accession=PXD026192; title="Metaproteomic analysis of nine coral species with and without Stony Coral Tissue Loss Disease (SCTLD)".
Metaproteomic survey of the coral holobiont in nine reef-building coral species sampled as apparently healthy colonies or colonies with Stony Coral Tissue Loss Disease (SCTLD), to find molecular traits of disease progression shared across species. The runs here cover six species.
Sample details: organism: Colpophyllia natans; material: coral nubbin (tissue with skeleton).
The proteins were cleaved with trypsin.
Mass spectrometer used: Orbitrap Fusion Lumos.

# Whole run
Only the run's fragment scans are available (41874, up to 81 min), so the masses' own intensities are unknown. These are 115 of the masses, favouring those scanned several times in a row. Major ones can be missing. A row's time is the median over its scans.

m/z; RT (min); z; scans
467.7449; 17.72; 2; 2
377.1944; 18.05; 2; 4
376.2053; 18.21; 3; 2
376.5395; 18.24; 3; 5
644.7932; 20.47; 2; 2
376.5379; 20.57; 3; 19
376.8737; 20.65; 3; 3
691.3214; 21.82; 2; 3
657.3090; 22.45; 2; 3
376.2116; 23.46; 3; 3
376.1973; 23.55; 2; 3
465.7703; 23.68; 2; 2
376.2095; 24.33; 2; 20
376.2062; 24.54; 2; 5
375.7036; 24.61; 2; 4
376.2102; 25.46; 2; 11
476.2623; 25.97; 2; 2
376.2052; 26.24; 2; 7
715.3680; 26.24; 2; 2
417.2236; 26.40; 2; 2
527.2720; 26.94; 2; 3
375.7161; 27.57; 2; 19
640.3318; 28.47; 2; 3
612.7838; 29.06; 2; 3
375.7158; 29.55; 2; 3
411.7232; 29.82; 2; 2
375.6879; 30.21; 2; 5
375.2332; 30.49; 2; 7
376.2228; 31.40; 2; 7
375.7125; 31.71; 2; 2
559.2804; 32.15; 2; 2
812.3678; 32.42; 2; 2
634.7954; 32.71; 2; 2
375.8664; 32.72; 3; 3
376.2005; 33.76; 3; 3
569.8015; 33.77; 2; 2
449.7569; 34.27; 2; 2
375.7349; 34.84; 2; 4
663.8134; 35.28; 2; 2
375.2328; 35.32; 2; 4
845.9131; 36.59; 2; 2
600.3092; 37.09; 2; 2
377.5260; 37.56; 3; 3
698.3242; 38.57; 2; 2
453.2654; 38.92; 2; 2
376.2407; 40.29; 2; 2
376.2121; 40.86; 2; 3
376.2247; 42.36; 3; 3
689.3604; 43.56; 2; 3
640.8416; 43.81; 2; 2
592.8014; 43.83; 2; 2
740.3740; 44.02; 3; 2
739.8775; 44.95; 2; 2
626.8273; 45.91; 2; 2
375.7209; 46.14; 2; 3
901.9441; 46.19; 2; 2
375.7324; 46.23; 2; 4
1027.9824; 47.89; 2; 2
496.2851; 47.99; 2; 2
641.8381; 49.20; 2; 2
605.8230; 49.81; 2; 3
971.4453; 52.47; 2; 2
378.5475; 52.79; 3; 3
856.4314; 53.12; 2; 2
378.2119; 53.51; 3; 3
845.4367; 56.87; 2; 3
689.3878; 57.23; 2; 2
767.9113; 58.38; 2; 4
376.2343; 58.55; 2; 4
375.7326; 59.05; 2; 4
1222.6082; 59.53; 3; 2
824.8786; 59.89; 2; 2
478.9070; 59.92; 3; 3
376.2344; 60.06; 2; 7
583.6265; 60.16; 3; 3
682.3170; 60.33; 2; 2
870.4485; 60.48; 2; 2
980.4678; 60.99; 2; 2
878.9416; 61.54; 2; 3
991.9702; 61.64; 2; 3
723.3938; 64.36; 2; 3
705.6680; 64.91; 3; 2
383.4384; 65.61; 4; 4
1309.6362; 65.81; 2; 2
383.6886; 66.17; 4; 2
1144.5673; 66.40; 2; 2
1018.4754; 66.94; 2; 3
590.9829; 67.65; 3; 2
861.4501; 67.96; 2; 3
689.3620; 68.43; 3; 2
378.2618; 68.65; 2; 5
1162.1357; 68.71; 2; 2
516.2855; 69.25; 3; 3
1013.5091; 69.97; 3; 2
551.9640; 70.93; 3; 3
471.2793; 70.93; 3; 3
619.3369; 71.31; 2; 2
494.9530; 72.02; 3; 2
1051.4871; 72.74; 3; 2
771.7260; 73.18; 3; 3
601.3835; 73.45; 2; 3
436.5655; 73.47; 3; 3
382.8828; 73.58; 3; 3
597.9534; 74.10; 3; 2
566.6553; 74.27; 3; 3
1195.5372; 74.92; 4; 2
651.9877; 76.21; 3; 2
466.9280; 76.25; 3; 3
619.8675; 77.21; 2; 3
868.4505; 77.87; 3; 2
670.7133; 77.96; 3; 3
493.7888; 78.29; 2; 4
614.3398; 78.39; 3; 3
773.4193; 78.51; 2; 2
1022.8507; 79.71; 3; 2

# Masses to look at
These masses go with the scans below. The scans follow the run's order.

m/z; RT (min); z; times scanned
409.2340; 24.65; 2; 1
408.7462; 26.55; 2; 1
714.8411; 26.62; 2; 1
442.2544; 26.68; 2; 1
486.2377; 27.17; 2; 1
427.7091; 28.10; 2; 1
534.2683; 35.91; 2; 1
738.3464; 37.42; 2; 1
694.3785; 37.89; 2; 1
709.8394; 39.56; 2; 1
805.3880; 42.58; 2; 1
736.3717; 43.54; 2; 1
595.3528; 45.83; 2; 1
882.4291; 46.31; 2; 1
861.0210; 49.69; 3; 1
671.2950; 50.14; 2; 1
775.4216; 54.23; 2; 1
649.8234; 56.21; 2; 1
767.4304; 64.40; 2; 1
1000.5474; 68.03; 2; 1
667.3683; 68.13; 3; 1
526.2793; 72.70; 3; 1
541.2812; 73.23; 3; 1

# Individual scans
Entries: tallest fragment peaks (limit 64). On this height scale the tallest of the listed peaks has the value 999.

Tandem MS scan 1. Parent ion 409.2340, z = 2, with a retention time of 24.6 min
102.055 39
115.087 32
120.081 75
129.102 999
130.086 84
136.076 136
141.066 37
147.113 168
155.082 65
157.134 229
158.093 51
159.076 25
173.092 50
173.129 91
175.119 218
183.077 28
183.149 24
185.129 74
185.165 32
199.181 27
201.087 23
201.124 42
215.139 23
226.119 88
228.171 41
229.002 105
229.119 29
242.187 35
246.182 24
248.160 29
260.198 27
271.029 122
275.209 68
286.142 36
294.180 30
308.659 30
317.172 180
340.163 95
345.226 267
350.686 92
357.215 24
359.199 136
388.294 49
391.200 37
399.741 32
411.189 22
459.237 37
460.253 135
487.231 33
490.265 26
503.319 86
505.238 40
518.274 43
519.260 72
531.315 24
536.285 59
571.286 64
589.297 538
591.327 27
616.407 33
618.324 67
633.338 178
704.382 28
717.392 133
Fragment assignments:
y1 175.119
y3 345.226
y4 460.253
y5 589.297
y6 717.392
y6^2 359.199
b2 228.171
b3 357.215
y1-17 158.093
y5-18 571.286
y6-17^2 350.686
int(DGI) 286.142
imm(E) 102.055
Leading candidate: VKEDGIR as its M+1 isotope 99%

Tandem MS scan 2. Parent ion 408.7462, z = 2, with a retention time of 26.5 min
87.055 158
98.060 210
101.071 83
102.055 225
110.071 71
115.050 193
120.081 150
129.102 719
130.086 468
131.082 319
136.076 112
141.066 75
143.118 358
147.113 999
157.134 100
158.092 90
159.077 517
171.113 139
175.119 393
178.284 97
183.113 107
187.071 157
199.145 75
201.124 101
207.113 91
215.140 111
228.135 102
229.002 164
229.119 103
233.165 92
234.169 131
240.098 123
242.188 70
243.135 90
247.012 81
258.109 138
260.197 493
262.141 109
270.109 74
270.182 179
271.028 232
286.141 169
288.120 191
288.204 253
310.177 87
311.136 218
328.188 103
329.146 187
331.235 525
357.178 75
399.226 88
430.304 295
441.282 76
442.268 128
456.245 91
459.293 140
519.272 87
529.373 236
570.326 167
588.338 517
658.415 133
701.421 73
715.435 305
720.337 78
Fragment assignments:
y1 147.113
y2 260.197
y3 331.235
y4 430.304
y5 529.373
y6 658.415
y7 715.435
b2 159.077
b3 288.120
y1-18 129.102
y1-17 130.086
y2-18 242.188
b2-18 141.066
b3-18 270.109
a2 131.082
int(VVA) 270.182
int(GEV) 286.141
int(EVV-18) 310.177
int(EVV) 328.188
int(EVVA) 399.226
imm(E) 102.055
Leading candidate: TGEVVAIK 50% / TGEVVALK 50%

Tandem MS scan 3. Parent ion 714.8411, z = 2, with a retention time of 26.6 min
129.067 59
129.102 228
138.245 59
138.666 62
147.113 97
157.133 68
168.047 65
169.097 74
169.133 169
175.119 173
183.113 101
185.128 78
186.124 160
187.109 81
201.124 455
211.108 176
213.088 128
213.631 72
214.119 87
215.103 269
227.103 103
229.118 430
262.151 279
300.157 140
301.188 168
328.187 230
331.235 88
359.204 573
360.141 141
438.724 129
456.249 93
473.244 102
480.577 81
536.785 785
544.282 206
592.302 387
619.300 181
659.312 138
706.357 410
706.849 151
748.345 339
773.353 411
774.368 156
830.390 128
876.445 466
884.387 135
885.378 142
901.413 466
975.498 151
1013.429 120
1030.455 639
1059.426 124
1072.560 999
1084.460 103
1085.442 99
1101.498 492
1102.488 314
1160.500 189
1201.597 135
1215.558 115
Fragment assignments:
y1 175.119
y2 262.151
y3 359.204
y4 473.244
y5 544.282
y6 659.312
y7 773.353
y8 901.413
y9 1030.455
y10 1101.498
b2 215.103
b3 328.187
y8-17 884.387
y9-17 1013.429
y10-17 1084.460
a2 187.109
int(DLA) 300.157
Leading candidate: VDLAEQNDANPSR 99%

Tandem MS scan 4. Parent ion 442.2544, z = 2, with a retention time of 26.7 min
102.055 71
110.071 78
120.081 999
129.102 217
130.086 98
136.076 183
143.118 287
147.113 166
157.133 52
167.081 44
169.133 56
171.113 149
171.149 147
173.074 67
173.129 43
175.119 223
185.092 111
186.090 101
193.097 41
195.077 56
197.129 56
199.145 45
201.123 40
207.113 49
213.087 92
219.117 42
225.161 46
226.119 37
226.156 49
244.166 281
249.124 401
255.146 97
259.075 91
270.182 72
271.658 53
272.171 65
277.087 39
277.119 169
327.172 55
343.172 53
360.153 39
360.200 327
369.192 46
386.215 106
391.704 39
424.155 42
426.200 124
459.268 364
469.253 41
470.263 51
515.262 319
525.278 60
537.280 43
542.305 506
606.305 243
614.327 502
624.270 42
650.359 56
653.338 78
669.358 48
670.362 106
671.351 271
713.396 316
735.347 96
Fragment assignments:
y1 175.119
y2 272.171
y3 386.215
y4 515.262
y5 614.327
y6 713.396
b2 171.113
b3 270.182
y2-17 255.146
y3-17 369.192
a2 143.118
imm(E) 102.055
Leading candidate: GLVVENPR 99%

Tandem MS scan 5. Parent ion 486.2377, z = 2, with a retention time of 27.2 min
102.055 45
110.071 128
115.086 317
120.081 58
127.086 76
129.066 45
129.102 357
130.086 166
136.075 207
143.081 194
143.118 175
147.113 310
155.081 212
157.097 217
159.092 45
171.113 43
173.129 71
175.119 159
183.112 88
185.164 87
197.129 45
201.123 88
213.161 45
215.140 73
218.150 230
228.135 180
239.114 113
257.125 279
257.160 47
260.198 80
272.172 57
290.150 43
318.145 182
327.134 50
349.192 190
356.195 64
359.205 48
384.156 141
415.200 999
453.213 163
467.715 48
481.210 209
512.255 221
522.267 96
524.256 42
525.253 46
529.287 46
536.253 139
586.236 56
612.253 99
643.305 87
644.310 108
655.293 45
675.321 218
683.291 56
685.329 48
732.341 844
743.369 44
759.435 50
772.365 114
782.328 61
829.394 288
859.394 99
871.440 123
Fragment assignments:
y1 147.113
y2 218.150
y3 349.192
y4 512.255
y5 675.321
y6 732.341
y7 829.394
y7^2 415.200
b2 143.081
y1-18 129.102
y1-17 130.086
y2-17 201.123
a2 115.086
int(PG-28) 127.086
int(PG) 155.081
int(PGY) 318.145
int(YY) 327.134
int(GYY) 384.156
int(PGYY) 481.210
int(PGYYM) 612.253
int(PGYYMA) 683.291
imm(Y) 136.075
Leading candidate: AAPGYYMAK 99%

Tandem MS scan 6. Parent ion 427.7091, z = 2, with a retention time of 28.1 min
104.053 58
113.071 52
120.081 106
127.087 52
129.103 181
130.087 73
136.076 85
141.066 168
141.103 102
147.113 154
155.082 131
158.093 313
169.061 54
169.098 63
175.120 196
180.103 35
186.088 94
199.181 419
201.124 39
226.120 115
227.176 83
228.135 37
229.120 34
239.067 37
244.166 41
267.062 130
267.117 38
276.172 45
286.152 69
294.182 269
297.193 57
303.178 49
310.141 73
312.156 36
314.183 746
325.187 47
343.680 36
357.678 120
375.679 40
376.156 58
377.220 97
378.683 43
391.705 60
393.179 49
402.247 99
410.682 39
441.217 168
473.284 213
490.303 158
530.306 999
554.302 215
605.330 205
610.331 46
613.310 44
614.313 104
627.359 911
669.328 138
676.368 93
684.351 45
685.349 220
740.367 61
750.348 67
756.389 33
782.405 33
Fragment assignments:
y1 147.113
y2 294.182
y3 441.217
y4 554.302
y5 669.328
y6 740.367
b2 186.088
y1-18 129.103
y1-17 130.087
y2-18 276.172
y3-64 377.220
y4-64 490.303
y5-64 605.330
y6-64 676.368
b2-17 169.061
a2 158.093
imm(M) 104.053
imm(F) 120.081
Leading candidate: NADLM(+15.99)FK 99%

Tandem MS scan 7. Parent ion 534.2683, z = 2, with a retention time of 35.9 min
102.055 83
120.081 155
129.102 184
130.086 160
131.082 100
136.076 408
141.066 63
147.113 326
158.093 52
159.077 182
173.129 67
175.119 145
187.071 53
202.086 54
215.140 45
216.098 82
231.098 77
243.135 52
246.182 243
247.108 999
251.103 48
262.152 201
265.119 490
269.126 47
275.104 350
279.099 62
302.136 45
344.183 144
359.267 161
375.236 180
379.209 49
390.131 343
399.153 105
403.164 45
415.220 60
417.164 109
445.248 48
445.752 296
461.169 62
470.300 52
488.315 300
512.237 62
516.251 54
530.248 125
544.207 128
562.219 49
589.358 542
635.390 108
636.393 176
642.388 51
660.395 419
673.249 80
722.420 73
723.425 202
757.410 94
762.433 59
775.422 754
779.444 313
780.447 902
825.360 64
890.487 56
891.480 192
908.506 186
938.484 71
Fragment assignments:
y1 147.113
y2 246.182
y3 359.267
y4 488.315
y5 589.358
y6 660.395
y7 775.422
y8 938.484
y1-18 129.102
y1-17 130.086
y4-18 470.300
y6-18 642.388
y7-18 757.410
y7-18^2 379.209
b2-18 275.104
b3-18 390.131
b4-18 461.169
b5-18 562.219
a1 102.055
a2 265.119
int(DA-28) 159.077
int(DA) 187.071
int(EL-28) 215.140
int(TE) 231.098
int(EL) 243.135
int(YD-28) 251.103
int(YD) 279.099
int(ATE) 302.136
int(TEL) 344.183
int(ATEL) 415.220
int(DATE) 417.164
imm(Y) 136.076
Leading candidate: EYDATELVK 99%

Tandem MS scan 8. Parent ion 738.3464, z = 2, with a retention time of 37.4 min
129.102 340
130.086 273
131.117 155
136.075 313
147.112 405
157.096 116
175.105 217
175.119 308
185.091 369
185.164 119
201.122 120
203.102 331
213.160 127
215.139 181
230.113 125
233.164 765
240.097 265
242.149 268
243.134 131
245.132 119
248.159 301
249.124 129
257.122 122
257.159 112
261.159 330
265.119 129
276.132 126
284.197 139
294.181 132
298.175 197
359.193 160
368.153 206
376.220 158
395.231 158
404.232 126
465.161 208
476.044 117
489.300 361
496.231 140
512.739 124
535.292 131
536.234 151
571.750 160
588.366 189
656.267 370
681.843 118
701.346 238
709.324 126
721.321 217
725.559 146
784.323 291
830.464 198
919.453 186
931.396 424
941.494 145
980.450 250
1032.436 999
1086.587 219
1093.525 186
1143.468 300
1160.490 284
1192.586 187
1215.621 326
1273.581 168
Fragment assignments:
y1 147.112
y4 496.231
y5 656.267
y6 784.323
y7 931.396
y8 1032.436
y9 1160.490
y10 1273.581
b2 203.102
b8 980.450
y1-18 129.102
y1-17 130.086
y9-17 1143.468
y9-18^2 571.750
b2-18 185.091
b3-18 298.175
a2 175.105
imm(Y) 136.075
Leading candidate: TTLQTFQC(+57.02)YGEK 99%
Apparently also in the isolation window: FLEQQNQVLQTK [z=2] - y2 248.159, b2 261.159, y4 489.300, y5 588.366, y7 830.464, y9 1086.587, y10 1215.621

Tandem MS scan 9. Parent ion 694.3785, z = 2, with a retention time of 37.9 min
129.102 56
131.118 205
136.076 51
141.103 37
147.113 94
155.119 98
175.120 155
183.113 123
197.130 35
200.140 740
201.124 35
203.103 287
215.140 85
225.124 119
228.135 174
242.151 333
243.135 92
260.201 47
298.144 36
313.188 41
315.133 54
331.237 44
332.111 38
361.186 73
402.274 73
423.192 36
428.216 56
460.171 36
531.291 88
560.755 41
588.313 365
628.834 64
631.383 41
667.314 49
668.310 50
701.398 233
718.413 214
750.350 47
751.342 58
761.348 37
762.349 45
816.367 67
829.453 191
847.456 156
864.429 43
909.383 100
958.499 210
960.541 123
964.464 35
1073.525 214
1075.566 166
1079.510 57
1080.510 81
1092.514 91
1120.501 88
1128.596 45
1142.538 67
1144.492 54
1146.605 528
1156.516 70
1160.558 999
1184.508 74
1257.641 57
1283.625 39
Fragment assignments:
y1 147.113
y2 260.201
y3 331.237
y4 402.274
y6 631.383
y7 718.413
y8 847.456
y9 960.541
y10 1075.566
y11 1146.605
b2 242.151
b3 313.188
b4 428.216
y1-18 129.102
y8-18 829.453
y11-18 1128.596
y12-17 1257.641
y12-18^2 628.834
b2-17 225.124
int(QAD) 315.133
Leading candidate: LQADLESTQAALK 99%
Apparently also in the isolation window: NISDEQLGGIADR [z=2] - y1 175.120, b2 228.135, y3 361.186, y5 531.291, y6 588.313, y7 701.398, y9 958.499, y10 1073.525, y11 1160.558

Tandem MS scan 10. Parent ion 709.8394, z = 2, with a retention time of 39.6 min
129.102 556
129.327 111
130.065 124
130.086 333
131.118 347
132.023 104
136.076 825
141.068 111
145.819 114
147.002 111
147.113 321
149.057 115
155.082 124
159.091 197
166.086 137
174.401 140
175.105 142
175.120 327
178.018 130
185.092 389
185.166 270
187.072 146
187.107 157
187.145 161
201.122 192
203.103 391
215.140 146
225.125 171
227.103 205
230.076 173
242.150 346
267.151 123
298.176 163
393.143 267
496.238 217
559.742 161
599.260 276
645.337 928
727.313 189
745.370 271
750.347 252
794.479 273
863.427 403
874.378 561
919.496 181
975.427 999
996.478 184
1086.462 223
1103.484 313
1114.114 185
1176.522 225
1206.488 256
Compared with scan 8, the neutral mass is about 57.01 Da lighter. Shared peaks include scan 8's b2, y1 and y4. Moved by the same mass: scan 8's y6 to 727.313, y7 to 874.378, y8 to 975.427, y9 to 1103.484.
Fragment assignments:
y1 147.113
y4 496.238
y6 727.313
y7 874.378
y8 975.427
y9 1103.484
b2 203.103
y1-18 129.102
y1-17 130.086
y9-17 1086.462
b2-18 185.092
b3-18 298.176
a2 175.105
imm(Y) 136.076
Leading candidate: TTLQTFQCYGEK 99%

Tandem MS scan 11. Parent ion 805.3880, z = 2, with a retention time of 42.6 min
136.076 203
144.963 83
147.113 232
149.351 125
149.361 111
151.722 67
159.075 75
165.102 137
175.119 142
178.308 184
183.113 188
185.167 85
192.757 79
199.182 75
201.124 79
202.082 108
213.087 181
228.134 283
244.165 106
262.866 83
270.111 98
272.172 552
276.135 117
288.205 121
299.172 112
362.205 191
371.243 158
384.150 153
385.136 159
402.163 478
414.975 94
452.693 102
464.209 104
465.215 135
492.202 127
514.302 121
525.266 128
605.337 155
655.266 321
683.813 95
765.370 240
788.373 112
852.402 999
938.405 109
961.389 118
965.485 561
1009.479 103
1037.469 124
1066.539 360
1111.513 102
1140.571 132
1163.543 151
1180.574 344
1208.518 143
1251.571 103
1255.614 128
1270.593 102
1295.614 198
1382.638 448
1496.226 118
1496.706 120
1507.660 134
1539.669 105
Fragment assignments:
y1 175.119
y2 272.172
y3 371.243
y5 605.337
y6 765.370
y7 852.402
y8 965.485
y9 1066.539
y10 1180.574
y11 1295.614
y12 1382.638
y13 1496.706
b2 228.134
y9-17^2 525.266
y10-17 1163.543
int(LS-18) 183.113
int(LS) 201.124
int(NS) 202.082
Leading candidate: LNSDNTLSC(+57.02)SFVPR 99%

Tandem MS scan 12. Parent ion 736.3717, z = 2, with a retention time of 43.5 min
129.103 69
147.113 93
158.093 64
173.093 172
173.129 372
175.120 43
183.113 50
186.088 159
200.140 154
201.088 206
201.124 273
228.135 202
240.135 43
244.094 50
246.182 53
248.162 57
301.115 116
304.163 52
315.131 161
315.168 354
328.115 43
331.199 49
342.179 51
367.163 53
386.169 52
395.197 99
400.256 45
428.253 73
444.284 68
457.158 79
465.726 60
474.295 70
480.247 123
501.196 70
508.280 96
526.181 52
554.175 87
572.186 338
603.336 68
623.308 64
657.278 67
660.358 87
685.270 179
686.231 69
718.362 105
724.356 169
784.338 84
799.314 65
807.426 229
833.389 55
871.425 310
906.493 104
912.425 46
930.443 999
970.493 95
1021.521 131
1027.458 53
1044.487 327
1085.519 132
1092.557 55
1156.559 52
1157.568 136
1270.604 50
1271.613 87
Fragment assignments:
y1 147.113
y2 246.182
y4 474.295
y5 603.336
y6 718.362
y7 833.389
y8 930.443
y8^2 465.726
y9 1044.487
y10 1157.568
y11 1271.613
b2 201.124
b3 315.168
b4 428.253
y1-18 129.103
y8-18 912.425
y9-17 1027.458
b2-18 183.113
a2 173.129
a4 400.256
int(LN-28) 200.140
int(LN) 228.135
int(PDD) 328.115
int(NLN) 342.179
int(PDDE) 457.158
int(PDDED) 572.186
int(PDDEDI) 685.270
Leading candidate: SLNLNPDDEDIVK 99%

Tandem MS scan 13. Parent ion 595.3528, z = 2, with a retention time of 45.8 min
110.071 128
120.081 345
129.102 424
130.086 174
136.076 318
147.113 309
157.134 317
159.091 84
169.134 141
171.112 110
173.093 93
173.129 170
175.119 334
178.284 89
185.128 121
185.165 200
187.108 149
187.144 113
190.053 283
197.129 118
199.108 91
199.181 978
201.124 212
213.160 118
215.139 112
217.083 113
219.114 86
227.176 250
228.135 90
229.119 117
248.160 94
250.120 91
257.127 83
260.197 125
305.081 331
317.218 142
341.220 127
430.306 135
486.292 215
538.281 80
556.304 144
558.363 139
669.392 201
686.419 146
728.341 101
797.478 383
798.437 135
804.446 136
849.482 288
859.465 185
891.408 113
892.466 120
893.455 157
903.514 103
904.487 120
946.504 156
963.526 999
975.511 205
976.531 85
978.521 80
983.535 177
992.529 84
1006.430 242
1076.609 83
Fragment assignments:
y1 147.113
y2 260.197
y3 317.218
y4 430.306
y5 558.363
y6 686.419
y7 849.482
y8 963.526
y9 1076.609
b2 227.176
b3 341.220
y1-18 129.102
y1-17 130.086
y6-17 669.392
y8-17 946.504
a2 199.181
imm(Y) 136.076
Leading candidate: LINYQQLGLK 99%

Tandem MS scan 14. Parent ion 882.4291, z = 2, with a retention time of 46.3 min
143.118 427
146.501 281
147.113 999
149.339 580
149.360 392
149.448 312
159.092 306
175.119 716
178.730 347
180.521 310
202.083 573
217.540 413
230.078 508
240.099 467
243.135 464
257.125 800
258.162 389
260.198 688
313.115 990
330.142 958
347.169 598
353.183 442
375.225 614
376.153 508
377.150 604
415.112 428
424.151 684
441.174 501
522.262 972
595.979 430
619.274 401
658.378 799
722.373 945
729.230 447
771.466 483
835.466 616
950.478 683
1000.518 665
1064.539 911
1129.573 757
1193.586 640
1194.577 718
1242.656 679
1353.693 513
Fragment assignments:
y1 147.113
y2 260.198
y3 375.225
y4 522.262
y6 722.373
y7 835.466
y8 950.478
y9 1064.539
y10 1193.586
b2 202.083
b3 330.142
y6-64 658.378
y7-64 771.466
y10-64 1129.573
y11-64 1242.656
b3-17 313.115
b4-17 441.174
int(LM(+15.99)D) 376.153
Leading candidate: SNQQLENDLSLM(+15.99)DIK 99%

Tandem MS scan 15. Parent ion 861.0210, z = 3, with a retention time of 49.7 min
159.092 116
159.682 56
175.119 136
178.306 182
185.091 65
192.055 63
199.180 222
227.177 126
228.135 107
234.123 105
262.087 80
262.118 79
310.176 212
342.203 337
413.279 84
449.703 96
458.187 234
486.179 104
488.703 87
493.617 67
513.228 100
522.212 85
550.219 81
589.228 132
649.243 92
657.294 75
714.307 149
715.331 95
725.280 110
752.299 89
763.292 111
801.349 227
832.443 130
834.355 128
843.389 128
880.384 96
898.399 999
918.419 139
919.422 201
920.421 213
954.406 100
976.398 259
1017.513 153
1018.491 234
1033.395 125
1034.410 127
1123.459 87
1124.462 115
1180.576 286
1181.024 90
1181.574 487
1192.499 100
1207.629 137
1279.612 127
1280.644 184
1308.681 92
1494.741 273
Fragment assignments: no assignments
Leading candidate: no confident match

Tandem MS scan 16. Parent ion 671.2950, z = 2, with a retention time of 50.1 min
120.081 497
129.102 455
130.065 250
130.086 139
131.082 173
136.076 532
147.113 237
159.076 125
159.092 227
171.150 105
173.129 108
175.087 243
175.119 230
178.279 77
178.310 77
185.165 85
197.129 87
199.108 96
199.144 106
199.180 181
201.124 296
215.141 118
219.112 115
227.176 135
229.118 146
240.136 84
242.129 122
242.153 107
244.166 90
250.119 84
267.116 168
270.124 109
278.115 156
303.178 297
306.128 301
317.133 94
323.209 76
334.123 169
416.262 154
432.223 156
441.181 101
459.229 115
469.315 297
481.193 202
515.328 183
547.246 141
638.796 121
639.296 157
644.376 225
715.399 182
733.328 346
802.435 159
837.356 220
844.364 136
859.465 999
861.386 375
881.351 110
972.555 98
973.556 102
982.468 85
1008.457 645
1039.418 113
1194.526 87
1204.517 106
Fragment assignments:
y1 175.119
y2 303.178
y3 432.223
y4 547.246
y5 733.328
y6 861.386
y7 1008.457
y8 1194.526
b2 334.123
b3 481.193
y6-17 844.364
b2-64 270.124
a2 306.128
imm(F) 120.081
imm(W) 159.092
Leading candidate: M(+15.99)WFQWDEQR 90%

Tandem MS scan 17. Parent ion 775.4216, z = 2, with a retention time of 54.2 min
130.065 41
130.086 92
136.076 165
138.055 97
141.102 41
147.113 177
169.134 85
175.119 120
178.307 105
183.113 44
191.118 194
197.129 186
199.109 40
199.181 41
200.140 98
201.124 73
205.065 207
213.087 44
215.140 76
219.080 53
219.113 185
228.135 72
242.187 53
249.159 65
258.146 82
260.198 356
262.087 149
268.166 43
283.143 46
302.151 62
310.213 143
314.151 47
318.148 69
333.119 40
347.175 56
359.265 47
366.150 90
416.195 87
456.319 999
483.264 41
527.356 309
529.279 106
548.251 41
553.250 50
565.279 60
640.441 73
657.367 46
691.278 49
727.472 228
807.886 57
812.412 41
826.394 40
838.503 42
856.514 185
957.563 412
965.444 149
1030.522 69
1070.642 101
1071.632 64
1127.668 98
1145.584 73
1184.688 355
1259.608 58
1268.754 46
Fragment assignments:
y1 147.113
y2 260.198
y3 359.265
y4 456.319
y5 527.356
y6 640.441
y7 727.472
y8 856.514
y9 957.563
y10 1070.642
y11 1127.668
y12 1184.688
b2 219.113
b3 366.150
y1-17 130.086
y2-18 242.187
y8-18 838.503
y13-18^2 657.367
b3-64 302.151
b5-64 416.195
b6-64 529.279
b11-64 1030.522
a2 191.118
int(PV-28) 169.134
int(SL-18) 183.113
int(PV) 197.129
int(SL) 201.124
int(M(+15.99)G) 205.065
int(LT) 215.140
int(AM(+15.99)) 219.080
int(GGL) 228.135
int(M(+15.99)GG) 262.087
int(APV) 268.166
int(PVL) 310.213
Leading candidate: FAM(+15.99)GGLTESLAPVLK 99%

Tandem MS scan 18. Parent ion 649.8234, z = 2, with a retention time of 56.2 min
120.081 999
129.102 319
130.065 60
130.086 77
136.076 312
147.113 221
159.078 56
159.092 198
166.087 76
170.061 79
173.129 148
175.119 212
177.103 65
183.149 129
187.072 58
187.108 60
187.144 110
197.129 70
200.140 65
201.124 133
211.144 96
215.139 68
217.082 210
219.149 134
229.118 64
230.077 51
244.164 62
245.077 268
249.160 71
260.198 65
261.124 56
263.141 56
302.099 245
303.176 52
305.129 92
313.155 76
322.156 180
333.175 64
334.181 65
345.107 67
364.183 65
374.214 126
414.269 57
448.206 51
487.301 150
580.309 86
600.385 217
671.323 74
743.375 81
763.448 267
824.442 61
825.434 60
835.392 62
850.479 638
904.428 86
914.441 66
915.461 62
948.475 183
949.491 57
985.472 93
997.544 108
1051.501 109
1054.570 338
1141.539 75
Fragment assignments:
y1 175.119
y3 303.176
y4 374.214
y5 487.301
y6 600.385
y7 763.448
y8 850.479
y9 997.544
y10 1054.570
b2 245.077
b3 302.099
a2 217.082
int(EG-28) 159.078
int(EG) 187.072
imm(F) 120.081
imm(Y) 136.076
Leading candidate: DEGFSYLLAGAR 99%

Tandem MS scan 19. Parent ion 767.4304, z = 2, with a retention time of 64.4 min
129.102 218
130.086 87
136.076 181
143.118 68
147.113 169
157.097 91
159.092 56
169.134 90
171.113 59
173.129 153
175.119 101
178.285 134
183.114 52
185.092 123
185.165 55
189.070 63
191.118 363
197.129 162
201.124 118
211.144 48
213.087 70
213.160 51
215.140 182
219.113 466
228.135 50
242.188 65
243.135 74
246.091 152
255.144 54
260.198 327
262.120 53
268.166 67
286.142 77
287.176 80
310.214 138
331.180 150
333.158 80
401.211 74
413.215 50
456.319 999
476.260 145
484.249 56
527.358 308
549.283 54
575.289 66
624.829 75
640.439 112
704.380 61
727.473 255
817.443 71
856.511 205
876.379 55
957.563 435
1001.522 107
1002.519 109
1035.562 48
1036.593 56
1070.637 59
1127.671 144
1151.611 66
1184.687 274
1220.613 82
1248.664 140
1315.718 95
Relative to scan 17, the neutral mass is about 15.98 Da lighter. Shared peaks include scan 17's y5, y6, y7, y8, y9, y10, y11 and y12.
Fragment assignments:
y1 147.113
y2 260.198
y4 456.319
y5 527.358
y6 640.439
y7 727.473
y8 856.511
y9 957.563
y10 1070.637
y11 1127.671
y12 1184.687
y13 1315.718
b2 219.113
y1-18 129.102
y1-17 130.086
y2-18 242.188
a2 191.118
int(GL-28) 143.118
int(PV-28) 169.134
int(GL) 171.113
int(SL-28) 173.129
int(SL-18) 183.114
int(VL-28) 185.165
int(MG) 189.070
int(PV) 197.129
int(SL) 201.124
int(VL) 213.160
int(LT) 215.140
int(GGL) 228.135
int(MGG) 246.091
int(APV) 268.166
int(PVL) 310.214
Leading candidate: FAMGGLTESLAPVLK 90%

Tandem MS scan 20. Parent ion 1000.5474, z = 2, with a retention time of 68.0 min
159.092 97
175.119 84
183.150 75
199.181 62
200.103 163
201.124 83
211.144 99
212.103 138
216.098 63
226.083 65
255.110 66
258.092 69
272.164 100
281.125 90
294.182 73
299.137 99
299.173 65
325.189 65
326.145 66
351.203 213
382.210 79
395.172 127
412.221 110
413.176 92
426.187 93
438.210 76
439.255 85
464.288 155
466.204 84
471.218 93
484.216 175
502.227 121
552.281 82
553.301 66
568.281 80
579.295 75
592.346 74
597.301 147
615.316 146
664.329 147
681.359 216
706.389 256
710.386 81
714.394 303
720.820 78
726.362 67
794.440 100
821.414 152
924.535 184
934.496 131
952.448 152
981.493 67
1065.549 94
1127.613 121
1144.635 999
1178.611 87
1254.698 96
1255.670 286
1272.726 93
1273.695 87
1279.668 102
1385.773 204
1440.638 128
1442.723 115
Fragment assignments:
y2 294.182
y3 351.203
y4 464.288
y5 592.346
y6 706.389
y7 821.414
y8 934.496
y10 1144.635
y12 1385.773
b7 502.227
b8 615.316
y10-17 1127.613
y11-18 1254.698
y11-17 1255.670
b4-18 255.110
b5-18 326.145
b6-18 413.176
b7-18 484.216
b8-18 597.301
b9-18 710.386
int(PL-28) 183.150
int(PL) 211.144
int(GSA) 216.098
int(QIG) 299.173
int(PLLD) 439.255
int(LDNQ) 471.218
int(PLLDN) 553.301
int(PLLDNQ) 681.359
Leading candidate: AGGSASALLQPLLDNQIGFK 99%

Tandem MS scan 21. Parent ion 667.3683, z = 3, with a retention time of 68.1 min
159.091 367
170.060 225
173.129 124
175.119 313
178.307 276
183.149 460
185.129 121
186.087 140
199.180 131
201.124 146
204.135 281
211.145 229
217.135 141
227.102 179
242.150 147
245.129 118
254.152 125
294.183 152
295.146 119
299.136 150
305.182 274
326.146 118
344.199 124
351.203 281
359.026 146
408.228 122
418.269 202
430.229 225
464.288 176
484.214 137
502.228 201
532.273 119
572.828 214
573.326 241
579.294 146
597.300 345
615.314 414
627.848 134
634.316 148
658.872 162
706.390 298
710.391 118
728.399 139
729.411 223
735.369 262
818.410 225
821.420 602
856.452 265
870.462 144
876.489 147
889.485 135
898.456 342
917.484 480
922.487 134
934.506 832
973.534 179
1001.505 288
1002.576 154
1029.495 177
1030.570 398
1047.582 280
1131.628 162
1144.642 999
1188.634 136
The same neutral mass as scan 20, in a different charge state and at about the same time. Recurring here: scan 20's b8, y2, y3, y4, y6, y7, y8 and y10.
Fragment assignments:
y2 294.183
y3 351.203
y4 464.288
y6 706.390
y7 821.420
y8 934.506
y9 1047.582
y10 1144.642
y10^2 572.828
b3 186.087
b7 502.228
b8 615.314
b9 728.399
b10 856.452
y8-17 917.484
y9-17 1030.570
y11-18^2 627.848
b5-18 326.146
b7-18 484.214
b8-18 597.300
b9-18 710.391
int(PL-28) 183.149
int(AL) 185.129
int(PL) 211.145
int(LQ) 242.150
y10^2 13C 573.326
Leading candidate: AGGSASALLQPLLDNQIGFK 99%

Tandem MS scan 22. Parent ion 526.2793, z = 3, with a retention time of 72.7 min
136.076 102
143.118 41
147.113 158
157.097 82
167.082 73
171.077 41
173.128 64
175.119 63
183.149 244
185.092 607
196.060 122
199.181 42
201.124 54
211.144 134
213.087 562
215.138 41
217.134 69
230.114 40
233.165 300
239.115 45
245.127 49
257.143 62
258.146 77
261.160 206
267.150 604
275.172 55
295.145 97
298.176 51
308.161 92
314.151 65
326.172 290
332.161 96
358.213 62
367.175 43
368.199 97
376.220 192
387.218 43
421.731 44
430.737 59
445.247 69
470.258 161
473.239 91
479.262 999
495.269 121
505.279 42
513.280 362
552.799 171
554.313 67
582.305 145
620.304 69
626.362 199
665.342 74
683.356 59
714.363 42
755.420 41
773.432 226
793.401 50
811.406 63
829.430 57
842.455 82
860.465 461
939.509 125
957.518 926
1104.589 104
Fragment assignments:
y1 147.113
y2 275.172
y3 376.220
y4 513.280
y4^2 257.143
y5 626.362
y6 773.432
y6^2 387.218
y7 860.465
y7^2 430.737
y8 957.518
y8^2 479.262
y9 1104.589
y9^2 552.799
b2 213.087
b3 326.172
b4 473.239
b5 620.304
y2-17 258.146
y3-18 358.213
y4-18 495.269
y6-18 755.420
y7-18 842.455
y7-18^2 421.731
y8-18 939.509
y8-18^2 470.258
b3-18 308.161
a2 185.092
a3 298.176
a4 445.247
int(PI-28) 183.149
int(PI) 211.144
int(FP-28) 217.134
int(TQ) 230.114
int(IF-28) 233.165
int(HT) 239.115
int(FP) 245.127
int(IF) 261.160
int(FF-28) 267.150
int(FF) 295.145
int(FPS-18) 314.151
int(FPS) 332.161
int(HTQ) 367.175
int(PIFF) 505.279
int(PSFIH) 582.305
int(PSFIHT) 683.356
Leading candidate: DPIFFPSFIHTQK 99%

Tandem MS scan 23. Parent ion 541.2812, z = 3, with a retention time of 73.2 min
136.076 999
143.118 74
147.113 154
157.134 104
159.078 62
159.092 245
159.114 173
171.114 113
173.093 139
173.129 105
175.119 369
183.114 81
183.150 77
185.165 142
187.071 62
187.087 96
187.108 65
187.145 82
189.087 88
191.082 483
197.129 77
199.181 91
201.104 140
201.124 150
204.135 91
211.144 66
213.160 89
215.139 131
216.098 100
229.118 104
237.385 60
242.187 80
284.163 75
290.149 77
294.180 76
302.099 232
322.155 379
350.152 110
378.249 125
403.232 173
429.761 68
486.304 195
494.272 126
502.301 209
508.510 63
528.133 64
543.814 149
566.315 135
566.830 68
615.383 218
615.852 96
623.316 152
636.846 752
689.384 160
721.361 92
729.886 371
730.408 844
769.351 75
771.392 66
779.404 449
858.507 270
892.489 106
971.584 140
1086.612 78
Fragment assignments: no assignments
Leading candidate: unknown

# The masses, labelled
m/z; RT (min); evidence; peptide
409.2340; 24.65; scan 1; VKEDGIR as its M+1 isotope
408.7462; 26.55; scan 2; TGEVVAIK (I or L uncertain)
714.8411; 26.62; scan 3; VDLAEQNDANPSR
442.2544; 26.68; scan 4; GLVVENPR
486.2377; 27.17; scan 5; AAPGYYMAK
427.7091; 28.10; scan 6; NADLM(+15.99)FK
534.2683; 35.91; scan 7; EYDATELVK
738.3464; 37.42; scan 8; TTLQTFQC(+57.02)YGEK
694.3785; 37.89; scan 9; LQADLESTQAALK
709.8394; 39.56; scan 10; TTLQTFQCYGEK
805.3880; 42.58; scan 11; LNSDNTLSC(+57.02)SFVPR
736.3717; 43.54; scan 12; SLNLNPDDEDIVK
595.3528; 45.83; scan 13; LINYQQLGLK
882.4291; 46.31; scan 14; SNQQLENDLSLM(+15.99)DIK
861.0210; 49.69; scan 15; unlabelled
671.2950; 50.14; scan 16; M(+15.99)WFQWDEQR
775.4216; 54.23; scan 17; FAM(+15.99)GGLTESLAPVLK
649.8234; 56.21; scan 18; DEGFSYLLAGAR
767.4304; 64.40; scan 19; FAMGGLTESLAPVLK
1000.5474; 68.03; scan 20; AGGSASALLQPLLDNQIGFK
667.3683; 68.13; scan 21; AGGSASALLQPLLDNQIGFK
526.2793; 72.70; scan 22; DPIFFPSFIHTQK
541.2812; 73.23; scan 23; unlabelled